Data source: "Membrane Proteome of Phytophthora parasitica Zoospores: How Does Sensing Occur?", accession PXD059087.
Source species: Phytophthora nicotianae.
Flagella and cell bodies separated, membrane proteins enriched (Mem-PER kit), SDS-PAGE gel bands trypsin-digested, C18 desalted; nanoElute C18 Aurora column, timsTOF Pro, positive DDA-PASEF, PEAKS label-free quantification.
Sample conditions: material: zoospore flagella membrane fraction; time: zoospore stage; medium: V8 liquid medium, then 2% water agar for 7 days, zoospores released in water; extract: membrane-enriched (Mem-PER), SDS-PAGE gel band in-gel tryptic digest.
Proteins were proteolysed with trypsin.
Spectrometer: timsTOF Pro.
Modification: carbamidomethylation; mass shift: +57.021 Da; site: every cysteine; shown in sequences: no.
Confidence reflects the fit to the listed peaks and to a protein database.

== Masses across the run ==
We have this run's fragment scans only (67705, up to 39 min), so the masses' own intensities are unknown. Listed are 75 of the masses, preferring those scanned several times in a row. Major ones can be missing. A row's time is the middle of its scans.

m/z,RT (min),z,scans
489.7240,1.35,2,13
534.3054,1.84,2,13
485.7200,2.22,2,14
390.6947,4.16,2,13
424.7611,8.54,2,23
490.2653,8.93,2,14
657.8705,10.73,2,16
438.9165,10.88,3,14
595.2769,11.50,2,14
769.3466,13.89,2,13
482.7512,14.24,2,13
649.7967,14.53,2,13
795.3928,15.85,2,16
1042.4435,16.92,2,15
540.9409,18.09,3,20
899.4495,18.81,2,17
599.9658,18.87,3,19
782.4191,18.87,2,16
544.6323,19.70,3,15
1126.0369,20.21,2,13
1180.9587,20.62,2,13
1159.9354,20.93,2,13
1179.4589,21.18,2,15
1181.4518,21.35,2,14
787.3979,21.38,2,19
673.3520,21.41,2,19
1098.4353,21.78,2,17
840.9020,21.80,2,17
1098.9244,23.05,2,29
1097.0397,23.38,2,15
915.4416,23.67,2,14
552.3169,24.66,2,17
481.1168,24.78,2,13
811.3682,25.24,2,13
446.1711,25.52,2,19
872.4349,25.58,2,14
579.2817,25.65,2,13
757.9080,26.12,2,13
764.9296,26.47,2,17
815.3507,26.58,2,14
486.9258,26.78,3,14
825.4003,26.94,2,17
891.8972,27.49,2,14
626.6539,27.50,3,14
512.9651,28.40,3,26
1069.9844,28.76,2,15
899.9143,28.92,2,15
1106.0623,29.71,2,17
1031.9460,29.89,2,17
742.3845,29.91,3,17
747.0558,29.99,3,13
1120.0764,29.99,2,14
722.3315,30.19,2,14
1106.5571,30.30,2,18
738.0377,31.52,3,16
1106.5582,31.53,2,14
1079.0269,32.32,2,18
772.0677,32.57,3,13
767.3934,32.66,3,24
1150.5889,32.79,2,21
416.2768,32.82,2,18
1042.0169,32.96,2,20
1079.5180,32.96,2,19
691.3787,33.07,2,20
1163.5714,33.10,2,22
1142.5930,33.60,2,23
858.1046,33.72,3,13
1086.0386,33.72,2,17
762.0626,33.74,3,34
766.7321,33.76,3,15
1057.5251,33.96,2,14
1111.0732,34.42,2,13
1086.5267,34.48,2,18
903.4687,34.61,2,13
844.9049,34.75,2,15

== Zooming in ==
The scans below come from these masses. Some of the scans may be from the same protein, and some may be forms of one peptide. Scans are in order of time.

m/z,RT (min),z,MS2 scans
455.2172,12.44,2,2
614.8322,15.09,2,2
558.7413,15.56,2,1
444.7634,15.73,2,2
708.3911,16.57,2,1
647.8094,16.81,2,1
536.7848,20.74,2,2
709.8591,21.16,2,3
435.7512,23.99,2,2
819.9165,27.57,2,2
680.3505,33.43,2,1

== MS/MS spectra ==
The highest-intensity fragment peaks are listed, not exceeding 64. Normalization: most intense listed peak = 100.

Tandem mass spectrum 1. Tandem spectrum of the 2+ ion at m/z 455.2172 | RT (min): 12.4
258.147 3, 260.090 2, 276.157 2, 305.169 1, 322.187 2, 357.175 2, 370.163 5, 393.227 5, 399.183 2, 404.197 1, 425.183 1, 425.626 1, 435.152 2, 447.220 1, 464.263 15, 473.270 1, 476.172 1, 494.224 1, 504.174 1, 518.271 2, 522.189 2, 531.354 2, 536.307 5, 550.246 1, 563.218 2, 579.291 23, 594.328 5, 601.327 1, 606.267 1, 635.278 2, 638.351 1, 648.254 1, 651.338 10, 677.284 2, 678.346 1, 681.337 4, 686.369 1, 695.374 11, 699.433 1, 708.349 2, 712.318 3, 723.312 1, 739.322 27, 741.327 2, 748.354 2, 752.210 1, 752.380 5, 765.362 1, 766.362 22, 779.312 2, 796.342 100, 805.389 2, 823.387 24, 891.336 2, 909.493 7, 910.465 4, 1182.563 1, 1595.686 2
Sequences that fit:
  IGCDAAFR (99%)
Source protein: L-type lectin-like domain-containing protein (L916_03093, W2JL40)
Peak assignments: 796.342 (y7); 739.322 (y6); 579.291 (y5); 464.263 (y4); 393.227 (y3); 370.163 (y6(2+)); 779.312 (y7-NH3); 322.187 (y2)
Probably mixed in: SGDDFIEK, 2+, precursor 455.71. Ions: 260.090 (b3); 276.157 (y2); 536.307 (y4); 651.338 (y5); 766.362 (y6); 823.387 (y7)

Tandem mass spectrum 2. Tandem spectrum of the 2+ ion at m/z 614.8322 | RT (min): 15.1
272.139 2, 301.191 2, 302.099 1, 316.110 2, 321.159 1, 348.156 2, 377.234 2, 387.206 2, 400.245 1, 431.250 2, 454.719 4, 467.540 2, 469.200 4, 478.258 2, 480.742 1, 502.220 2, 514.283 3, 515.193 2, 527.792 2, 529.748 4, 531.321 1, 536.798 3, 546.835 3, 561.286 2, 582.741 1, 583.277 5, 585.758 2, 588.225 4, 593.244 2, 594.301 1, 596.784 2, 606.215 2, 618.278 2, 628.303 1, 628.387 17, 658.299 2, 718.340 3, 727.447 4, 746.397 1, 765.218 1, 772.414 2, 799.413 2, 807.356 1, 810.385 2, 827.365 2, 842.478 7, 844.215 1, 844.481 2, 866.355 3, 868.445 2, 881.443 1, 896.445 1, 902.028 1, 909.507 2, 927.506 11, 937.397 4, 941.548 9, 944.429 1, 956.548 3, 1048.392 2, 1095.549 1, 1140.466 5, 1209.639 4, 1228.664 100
Sequences that fit:
  GTEVDVPDIKR (85%)
Source protein: RuvB-like helicase (L915_08389, W2J4J4)
Peak assignments: 1228.664 (precursor); 628.387 (y5); 941.548 (y8); 842.478 (y7); 583.277 (b6-H2O); 727.447 (y6); 502.220 (b5); 531.321 (y4)

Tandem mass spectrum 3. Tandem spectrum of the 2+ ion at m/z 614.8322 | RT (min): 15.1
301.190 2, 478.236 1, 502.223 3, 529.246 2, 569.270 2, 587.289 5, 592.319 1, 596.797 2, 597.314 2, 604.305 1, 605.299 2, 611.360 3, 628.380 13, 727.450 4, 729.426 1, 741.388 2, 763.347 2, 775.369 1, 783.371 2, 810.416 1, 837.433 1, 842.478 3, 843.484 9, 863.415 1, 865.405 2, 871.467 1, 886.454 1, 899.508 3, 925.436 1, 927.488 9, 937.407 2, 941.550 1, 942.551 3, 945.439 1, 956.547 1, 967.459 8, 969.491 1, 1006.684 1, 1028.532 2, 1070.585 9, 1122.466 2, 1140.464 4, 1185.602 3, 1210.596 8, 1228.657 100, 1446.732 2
Same precursor as scan 2 and at about the same time. Recurring here: that scan's b5, y5, y6, y7 and y8.
Sequences that fit:
  GTEVDVPDIKR (90%)
Source protein: RuvB-like helicase (L915_08389, W2J4J4)
Peak assignments: 1228.657 (precursor); 628.380 (y5); 1070.585 (y9); 727.450 (y6); 842.478 (y7); 502.223 (b5); 611.360 (y5-NH3); 941.550 (y8)

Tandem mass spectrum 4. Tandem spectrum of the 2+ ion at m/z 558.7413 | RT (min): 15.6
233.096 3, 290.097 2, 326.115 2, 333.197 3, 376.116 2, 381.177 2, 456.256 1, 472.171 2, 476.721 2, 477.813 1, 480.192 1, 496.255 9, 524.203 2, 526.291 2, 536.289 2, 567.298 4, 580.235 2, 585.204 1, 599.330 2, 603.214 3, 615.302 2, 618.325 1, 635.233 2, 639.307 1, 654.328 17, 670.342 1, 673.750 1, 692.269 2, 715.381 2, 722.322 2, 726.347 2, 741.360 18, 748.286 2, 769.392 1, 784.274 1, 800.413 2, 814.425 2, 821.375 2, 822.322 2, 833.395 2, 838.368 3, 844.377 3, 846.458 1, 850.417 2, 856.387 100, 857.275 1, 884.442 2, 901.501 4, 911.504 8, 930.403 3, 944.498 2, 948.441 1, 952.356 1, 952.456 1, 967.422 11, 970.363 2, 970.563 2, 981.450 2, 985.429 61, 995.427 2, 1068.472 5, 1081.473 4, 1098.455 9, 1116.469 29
Sequences that fit:
  MEDSSAYWK (99%)
Source protein: Uncharacterized protein (L917_08188, W2L8P5)
Peak assignments: 856.387 (y7); 985.429 (y8); 1116.469 (precursor); 741.360 (y6); 654.328 (y5); 967.422 (y8-H2O); 496.255 (y3); 567.298 (y4); 233.096 (a2); 603.214 (b6-H2O); 838.368 (y7-H2O); 333.197 (y2); 376.116 (b3); 290.097 (internal DSS); 970.363 (b8); 952.356 (b8-H2O); 784.274 (b7)

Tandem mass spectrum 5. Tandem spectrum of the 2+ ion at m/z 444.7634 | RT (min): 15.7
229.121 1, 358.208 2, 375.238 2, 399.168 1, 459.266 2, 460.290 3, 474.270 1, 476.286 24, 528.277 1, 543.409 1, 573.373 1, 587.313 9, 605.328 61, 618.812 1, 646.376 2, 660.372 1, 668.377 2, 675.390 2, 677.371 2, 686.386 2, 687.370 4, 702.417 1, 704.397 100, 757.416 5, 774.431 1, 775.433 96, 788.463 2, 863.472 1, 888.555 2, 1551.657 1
Sequences that fit:
  IAVETSLR (98%)
Source protein: RuvB-like helicase (L915_08389, W2J4J4)
Peak assignments: 704.397 (y6); 775.433 (y7); 605.328 (y5); 476.286 (y4); 587.313 (y5-H2O); 757.416 (y7-H2O); 687.370 (y6-NH3); 375.238 (y3); 686.386 (y6-H2O); 358.208 (y3-NH3); 229.121 (internal VE)

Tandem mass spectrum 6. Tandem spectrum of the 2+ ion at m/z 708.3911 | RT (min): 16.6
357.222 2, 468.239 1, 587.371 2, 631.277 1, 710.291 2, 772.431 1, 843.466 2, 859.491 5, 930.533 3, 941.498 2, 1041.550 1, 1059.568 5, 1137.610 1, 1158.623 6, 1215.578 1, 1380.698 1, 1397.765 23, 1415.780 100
Sequences that fit:
  EKVEAGDVITINK (90%)
Source protein: RuvB-like helicase (L915_08389, W2J4J4)
Peak assignments: 1415.780 (precursor); 1158.623 (y11); 1059.568 (y10); 859.491 (y8); 930.533 (y9); 941.498 (b9); 1041.550 (y10-H2O); 1137.610 (b11-H2O); 468.239 (b4-H2O)

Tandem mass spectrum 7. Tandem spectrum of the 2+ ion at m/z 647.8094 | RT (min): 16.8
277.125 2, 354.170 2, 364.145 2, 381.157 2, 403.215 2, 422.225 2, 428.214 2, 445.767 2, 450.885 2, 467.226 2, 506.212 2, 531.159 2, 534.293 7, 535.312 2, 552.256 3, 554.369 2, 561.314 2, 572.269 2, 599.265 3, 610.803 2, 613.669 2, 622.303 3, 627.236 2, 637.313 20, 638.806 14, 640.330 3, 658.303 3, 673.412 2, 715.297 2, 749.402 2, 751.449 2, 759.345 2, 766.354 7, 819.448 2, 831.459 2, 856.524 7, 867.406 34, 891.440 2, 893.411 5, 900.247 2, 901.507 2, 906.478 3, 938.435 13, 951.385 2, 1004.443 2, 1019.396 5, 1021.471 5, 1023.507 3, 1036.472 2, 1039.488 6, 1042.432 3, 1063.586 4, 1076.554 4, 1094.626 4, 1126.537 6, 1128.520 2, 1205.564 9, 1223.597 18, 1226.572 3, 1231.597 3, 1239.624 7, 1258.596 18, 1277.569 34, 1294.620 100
Sequences that fit:
  APSTATEPMFSR (99%)
Source protein: Transmembrane protein (L917_11290, W2KXC5)
Peak assignments: 867.406 (y7); 637.313 (y5); 638.806 (precursor-H2O(2+)); 938.435 (y8); 1205.564 (y11-H2O); 766.354 (y6); 1039.488 (y9); 1021.471 (y9-H2O); 658.303 (b7); 428.214 (b5)

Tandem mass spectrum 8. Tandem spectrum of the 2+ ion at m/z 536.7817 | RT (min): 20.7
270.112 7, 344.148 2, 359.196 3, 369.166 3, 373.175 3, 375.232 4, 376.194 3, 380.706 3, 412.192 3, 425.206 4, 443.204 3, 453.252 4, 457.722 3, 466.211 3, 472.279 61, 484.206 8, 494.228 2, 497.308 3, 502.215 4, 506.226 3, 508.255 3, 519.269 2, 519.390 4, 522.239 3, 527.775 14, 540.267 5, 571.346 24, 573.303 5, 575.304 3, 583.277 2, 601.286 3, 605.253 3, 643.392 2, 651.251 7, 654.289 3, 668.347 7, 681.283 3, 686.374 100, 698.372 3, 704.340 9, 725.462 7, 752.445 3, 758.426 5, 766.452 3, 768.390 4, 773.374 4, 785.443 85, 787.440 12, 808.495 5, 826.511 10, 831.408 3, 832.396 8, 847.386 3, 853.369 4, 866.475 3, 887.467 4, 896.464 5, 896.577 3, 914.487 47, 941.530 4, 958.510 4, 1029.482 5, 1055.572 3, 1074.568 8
Relative to scan 2, this peptide measures about 156.10 Da lighter. Shared peaks include that scan's b5. Moved by the same mass: that scan's y5 to 472.279 (y4 here), y6 to 571.346 (y5 here), y7 to 686.374 (y6 here), y8 to 785.443 (y7 here).
Sequences that fit:
  GTEVDVPDIK (99%)
Source protein: RuvB-like helicase (L915_08389, W2J4J4)
Peak assignments: 686.374 (y6); 785.443 (y7); 472.279 (y4); 914.487 (y8); 571.346 (y5); 527.775 (precursor-H2O(2+)); 484.206 (b5-H2O); 270.112 (b3-H2O); 502.215 (b5); 601.286 (b6); 344.148 (internal EVD); 583.277 (b6-H2O)

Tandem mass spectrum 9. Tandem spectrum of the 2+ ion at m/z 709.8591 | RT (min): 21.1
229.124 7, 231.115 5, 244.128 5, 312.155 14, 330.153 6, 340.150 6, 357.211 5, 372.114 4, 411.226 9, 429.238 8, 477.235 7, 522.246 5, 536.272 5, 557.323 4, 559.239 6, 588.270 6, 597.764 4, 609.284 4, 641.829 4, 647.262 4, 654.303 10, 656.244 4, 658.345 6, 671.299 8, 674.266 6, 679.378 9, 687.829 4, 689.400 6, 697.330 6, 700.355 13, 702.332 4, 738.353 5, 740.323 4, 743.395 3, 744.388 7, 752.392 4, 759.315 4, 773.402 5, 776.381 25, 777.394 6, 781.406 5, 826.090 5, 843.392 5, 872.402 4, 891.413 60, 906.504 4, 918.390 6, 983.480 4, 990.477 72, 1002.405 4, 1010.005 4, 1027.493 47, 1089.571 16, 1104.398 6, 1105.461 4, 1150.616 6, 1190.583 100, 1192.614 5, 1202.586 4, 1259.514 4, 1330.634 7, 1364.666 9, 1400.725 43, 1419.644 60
Sequences that fit:
  DISLVDDSNAEIK (90%)
Source protein: Replication protein A subunit (L915_06623, W2H473)
Peak assignments: 1190.583 (y11); 990.477 (y9); 891.413 (y8); 776.381 (y7); 411.226 (b4-H2O); 429.238 (b4)

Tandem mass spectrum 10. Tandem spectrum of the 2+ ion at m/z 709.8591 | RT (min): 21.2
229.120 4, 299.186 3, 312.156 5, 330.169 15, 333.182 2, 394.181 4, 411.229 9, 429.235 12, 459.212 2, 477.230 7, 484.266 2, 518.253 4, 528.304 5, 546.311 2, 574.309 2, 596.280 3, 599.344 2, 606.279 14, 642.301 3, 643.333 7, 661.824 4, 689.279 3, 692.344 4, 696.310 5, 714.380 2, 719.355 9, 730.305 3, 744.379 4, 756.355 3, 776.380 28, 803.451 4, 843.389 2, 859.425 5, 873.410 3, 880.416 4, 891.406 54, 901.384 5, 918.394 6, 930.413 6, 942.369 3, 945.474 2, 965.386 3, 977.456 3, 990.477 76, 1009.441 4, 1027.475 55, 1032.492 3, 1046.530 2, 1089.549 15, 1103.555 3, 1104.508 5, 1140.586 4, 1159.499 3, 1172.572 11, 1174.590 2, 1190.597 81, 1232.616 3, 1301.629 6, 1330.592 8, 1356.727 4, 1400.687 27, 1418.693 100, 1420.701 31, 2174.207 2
Same precursor as scan 9 and at about the same time. Recurring here: that scan's b4, y7, y8, y9 and y11.
Sequences that fit:
  DISLVDDSNAEIK (99%)
Source protein: Replication protein A subunit (L915_06623, W2H473)
Peak assignments: 1190.597 (y11); 990.477 (y9); 891.406 (y8); 776.380 (y7); 429.235 (b4); 1172.572 (y11-H2O); 411.229 (b4-H2O); 643.333 (b6); 528.304 (b5); 229.120 (b2); 1103.555 (y10); 873.410 (y8-H2O); 1159.499 (b11); 574.309 (y5)

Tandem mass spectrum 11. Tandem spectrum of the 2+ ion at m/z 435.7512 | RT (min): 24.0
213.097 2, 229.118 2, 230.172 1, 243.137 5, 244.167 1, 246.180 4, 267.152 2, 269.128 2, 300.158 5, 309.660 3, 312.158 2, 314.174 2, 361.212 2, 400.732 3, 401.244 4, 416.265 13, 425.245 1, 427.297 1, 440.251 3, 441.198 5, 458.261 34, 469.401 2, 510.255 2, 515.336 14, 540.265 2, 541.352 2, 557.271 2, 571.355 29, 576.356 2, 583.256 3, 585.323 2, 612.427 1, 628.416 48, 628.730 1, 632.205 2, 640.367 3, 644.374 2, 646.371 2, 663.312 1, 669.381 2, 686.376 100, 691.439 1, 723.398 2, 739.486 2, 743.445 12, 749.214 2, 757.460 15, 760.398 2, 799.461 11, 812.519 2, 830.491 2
Sequences that fit:
  ALDLPDVK (99%)
Source protein: Transmembrane protein (L917_11290, W2KXC5)
Peak assignments: 686.376 (y6); 458.261 (y4); 571.355 (y5); 799.461 (y7); 300.158 (b3); 441.198 (internal DLPD); 246.180 (y2); 440.251 (y4-H2O); 312.158 (internal PDV); 229.118 (internal LD); 361.212 (y3); 425.245 (internal LPDV)

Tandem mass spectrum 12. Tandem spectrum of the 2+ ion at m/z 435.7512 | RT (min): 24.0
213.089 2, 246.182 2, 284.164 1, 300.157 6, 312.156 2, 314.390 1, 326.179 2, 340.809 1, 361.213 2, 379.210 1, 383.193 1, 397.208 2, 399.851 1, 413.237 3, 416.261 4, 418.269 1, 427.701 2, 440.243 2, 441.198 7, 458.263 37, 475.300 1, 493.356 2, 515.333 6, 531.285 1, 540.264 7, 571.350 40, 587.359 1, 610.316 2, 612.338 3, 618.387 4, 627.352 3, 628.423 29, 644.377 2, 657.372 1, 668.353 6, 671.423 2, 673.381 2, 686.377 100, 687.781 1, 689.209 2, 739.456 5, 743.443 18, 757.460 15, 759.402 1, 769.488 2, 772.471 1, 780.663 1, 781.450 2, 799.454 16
Same precursor as scan 11 and at about the same time. Shared peaks include that scan's b3, y2, y3, y4, y5, y6 and y7.
Sequences that fit:
  ALDLPDVK (99%)
Source protein: Transmembrane protein (L917_11290, W2KXC5)
Peak assignments: 686.377 (y6); 571.350 (y5); 458.263 (y4); 799.454 (y7); 441.198 (internal DLPD); 300.157 (b3); 668.353 (y6-H2O); 413.237 (b4); 213.089 (internal PD); 781.450 (y7-H2O); 312.156 (internal PDV); 440.243 (y4-H2O); 246.182 (y2); 361.213 (y3)

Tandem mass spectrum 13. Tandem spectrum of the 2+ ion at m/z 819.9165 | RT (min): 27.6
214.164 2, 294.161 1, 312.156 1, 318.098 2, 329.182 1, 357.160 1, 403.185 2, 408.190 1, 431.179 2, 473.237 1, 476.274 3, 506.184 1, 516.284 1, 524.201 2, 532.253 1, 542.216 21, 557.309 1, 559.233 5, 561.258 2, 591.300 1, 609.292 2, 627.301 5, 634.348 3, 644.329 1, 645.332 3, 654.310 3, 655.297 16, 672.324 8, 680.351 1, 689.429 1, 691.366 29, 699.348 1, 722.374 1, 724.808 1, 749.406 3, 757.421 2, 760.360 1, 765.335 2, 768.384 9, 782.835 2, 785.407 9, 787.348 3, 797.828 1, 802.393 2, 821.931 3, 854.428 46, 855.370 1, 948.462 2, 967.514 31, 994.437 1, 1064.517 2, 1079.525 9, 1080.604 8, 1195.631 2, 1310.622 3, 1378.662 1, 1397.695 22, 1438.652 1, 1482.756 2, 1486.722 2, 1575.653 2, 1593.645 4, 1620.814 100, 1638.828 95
Sequences that fit:
  QISDDIIYGGTTEVK (99%)
Source protein: L-type lectin-like domain-containing protein (L916_03093, W2JL40)
Peak assignments: 1638.828 (precursor); 854.428 (y8); 967.514 (y9); 691.366 (y7); 1397.695 (y13); 542.216 (b5-NH3); 655.297 (b6-NH3); 785.407 (b7); 768.384 (b7-NH3); 1080.604 (y10); 672.324 (b6); 559.233 (b5); 654.310 (b6-H2O); 476.274 (y4); 634.348 (y6); 948.462 (b8); 1195.631 (y11); 431.179 (internal ISDD); 644.329 (a6); 329.182 (b3); 312.156 (b3-NH3); 699.348 (y13(2+))

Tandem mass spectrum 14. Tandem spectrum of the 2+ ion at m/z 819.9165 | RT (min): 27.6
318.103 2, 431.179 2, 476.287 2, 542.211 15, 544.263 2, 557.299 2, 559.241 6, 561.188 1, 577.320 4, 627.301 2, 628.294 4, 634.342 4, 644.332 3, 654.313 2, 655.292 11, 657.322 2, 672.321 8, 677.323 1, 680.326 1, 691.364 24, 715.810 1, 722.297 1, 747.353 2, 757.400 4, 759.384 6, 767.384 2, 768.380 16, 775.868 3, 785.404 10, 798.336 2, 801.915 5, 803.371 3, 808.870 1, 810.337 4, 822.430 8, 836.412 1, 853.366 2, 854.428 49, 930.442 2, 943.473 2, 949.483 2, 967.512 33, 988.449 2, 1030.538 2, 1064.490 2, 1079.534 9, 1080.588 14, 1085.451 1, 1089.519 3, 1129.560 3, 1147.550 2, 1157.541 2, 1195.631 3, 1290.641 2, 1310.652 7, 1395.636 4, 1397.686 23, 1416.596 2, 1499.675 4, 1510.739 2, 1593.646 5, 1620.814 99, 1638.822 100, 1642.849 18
The same precursor as scan 13 and at about the same time. Recurring here: scan 13's b7, y6, y7, y8, y9, y10, y11 and y13.
Sequences that fit:
  QISDDIIYGGTTEVK (99%)
Source protein: L-type lectin-like domain-containing protein (L916_03093, W2JL40)
Peak assignments: 1638.822 (precursor); 854.428 (y8); 967.512 (y9); 691.364 (y7); 1397.686 (y13); 768.380 (b7-NH3); 542.211 (b5-NH3); 1080.588 (y10); 655.292 (b6-NH3); 785.404 (b7); 672.321 (b6); 1310.652 (y12); 559.241 (b5); 634.342 (y6); 577.320 (y5); 1195.631 (y11); 431.179 (internal ISDD); 654.313 (b6-H2O); 836.412 (y8-H2O)

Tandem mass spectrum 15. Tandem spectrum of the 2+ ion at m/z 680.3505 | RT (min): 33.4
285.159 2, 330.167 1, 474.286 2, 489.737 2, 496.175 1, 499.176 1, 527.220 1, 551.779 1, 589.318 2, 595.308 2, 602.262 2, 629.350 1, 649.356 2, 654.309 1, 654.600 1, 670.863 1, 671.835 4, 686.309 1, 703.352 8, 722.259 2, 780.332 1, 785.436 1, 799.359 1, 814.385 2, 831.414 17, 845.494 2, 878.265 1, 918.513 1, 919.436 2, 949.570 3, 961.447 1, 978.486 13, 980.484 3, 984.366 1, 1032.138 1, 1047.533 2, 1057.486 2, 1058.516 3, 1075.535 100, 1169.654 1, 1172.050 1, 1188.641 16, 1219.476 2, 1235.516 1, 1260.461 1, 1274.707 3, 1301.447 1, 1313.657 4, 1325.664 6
Sequences that fit:
  GNLPFQNDWLR (99%)
Source protein: L-type lectin-like domain-containing protein (L916_03093, W2JL40)
Peak assignments: 1075.535 (y8); 831.414 (y6); 1188.641 (y9); 978.486 (y7); 703.352 (y5); 671.835 (precursor-NH3(2+)); 1058.516 (y8-NH3); 814.385 (y6-NH3); 285.159 (b3); 589.318 (y4); 602.262 (internal PFQND); 489.737 (y7(2+)); 474.286 (y3); 961.447 (y7-NH3)

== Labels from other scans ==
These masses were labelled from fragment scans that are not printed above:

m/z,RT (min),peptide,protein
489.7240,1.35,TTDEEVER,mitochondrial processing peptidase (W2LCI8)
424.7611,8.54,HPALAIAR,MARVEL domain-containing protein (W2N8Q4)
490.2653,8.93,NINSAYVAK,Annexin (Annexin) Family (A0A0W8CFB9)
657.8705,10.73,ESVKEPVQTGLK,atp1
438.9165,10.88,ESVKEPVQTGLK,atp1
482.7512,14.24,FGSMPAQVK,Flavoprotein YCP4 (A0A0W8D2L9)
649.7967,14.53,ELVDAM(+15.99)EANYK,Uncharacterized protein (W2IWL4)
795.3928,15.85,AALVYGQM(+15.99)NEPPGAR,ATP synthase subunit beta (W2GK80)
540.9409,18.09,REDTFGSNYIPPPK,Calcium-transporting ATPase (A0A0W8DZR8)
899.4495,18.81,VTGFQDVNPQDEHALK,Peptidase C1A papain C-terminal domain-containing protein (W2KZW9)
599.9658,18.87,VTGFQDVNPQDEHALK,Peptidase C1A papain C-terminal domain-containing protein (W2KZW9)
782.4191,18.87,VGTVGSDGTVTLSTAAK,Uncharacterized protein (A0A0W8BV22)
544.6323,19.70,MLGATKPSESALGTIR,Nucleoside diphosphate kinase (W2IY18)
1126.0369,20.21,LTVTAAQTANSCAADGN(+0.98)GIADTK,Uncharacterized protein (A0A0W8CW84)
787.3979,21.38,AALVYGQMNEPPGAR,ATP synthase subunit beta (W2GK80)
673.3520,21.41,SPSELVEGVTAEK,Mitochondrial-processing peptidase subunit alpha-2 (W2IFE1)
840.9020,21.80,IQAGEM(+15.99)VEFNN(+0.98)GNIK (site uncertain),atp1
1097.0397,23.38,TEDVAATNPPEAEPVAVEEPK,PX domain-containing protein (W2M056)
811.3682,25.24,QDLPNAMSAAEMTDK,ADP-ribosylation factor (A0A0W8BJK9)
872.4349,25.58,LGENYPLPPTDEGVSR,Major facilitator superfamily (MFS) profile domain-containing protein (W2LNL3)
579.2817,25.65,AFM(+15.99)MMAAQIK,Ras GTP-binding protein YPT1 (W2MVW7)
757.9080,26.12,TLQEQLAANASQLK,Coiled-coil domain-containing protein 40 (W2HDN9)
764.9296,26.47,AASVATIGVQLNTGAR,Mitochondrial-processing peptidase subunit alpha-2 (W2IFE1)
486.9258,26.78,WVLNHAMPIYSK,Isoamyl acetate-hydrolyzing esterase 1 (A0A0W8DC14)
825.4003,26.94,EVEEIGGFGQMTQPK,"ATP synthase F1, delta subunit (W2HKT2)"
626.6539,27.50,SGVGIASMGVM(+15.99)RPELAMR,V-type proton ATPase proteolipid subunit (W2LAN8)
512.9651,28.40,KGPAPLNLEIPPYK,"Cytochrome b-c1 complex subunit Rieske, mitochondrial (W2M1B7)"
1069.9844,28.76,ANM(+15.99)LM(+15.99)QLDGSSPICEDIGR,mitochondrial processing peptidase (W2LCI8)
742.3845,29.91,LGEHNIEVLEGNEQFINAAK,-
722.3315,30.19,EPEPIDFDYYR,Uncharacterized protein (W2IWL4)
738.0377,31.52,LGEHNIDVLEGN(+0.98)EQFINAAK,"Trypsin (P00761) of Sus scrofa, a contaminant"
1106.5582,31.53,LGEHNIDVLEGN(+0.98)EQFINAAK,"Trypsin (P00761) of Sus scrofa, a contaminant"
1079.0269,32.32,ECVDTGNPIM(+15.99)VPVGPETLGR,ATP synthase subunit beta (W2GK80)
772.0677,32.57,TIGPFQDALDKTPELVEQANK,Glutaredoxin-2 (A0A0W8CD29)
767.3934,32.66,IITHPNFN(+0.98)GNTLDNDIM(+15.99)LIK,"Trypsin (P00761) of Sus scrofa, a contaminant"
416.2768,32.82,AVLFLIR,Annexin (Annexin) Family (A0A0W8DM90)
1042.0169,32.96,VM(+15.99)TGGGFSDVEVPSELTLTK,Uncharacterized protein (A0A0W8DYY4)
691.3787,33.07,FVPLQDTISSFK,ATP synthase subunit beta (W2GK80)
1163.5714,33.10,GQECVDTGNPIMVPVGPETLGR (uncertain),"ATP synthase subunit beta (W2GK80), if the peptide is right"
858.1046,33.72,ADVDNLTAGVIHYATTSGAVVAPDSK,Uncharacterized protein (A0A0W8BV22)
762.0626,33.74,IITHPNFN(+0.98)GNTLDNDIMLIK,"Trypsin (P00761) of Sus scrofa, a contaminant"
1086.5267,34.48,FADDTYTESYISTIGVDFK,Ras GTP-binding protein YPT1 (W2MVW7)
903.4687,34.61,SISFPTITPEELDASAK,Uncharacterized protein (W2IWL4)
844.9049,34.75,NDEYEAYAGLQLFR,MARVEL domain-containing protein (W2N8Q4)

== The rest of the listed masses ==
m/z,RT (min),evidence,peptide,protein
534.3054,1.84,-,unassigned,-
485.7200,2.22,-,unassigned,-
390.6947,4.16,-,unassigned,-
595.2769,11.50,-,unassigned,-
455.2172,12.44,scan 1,IGCDAAFR,L-type lectin-like domain-containing protein (W2JL40)
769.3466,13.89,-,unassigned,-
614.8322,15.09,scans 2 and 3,GTEVDVPDIKR,RuvB-like helicase (W2J4J4)
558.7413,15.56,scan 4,MEDSSAYWK,Uncharacterized protein (W2L8P5)
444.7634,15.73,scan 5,IAVETSLR,RuvB-like helicase (W2J4J4)
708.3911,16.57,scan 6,EKVEAGDVITINK,RuvB-like helicase (W2J4J4)
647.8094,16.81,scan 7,APSTATEPMFSR,Transmembrane protein (W2KXC5)
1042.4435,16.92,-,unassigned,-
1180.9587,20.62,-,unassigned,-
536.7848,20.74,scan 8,GTEVDVPDIK,RuvB-like helicase (W2J4J4)
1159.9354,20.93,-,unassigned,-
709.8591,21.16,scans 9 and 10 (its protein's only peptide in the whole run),DISLVDDSNAEIK,Replication protein A subunit (W2H473) (rests on one peptide)
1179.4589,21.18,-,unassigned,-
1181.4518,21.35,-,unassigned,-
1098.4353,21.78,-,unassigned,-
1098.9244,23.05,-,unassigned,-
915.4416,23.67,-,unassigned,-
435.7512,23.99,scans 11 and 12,ALDLPDVK,Transmembrane protein (W2KXC5)
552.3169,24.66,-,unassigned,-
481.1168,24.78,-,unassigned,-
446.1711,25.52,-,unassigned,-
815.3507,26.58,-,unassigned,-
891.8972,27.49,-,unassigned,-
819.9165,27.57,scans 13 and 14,QISDDIIYGGTTEVK,L-type lectin-like domain-containing protein (W2JL40)
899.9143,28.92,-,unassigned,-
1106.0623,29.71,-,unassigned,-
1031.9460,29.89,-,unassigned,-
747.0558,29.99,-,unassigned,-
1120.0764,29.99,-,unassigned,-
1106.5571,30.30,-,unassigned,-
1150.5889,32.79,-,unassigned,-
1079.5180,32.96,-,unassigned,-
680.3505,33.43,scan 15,GNLPFQNDWLR,L-type lectin-like domain-containing protein (W2JL40)
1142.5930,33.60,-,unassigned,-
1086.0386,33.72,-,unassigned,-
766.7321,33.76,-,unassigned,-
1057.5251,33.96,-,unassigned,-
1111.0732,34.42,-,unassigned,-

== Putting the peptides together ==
- Scans 1, 13, 14 and 15: 3 peptides of L-type lectin-like domain-containing protein (L916_03093, W2JL40). These scans cover residues 44-58, 170-177 and 221-231 of its 414 residues.
- Scans 2, 3, 5, 6 and 8: 4 peptides of RuvB-like helicase (L915_08389, W2J4J4). These scans cover residues 209-221, 417-424 and 442-452 of its 490 residues.
- Scans 7, 11 and 12: 2 peptides of Transmembrane protein (L917_11290, W2KXC5). These scans cover residues 137-148 and 290-297 of its 351 residues.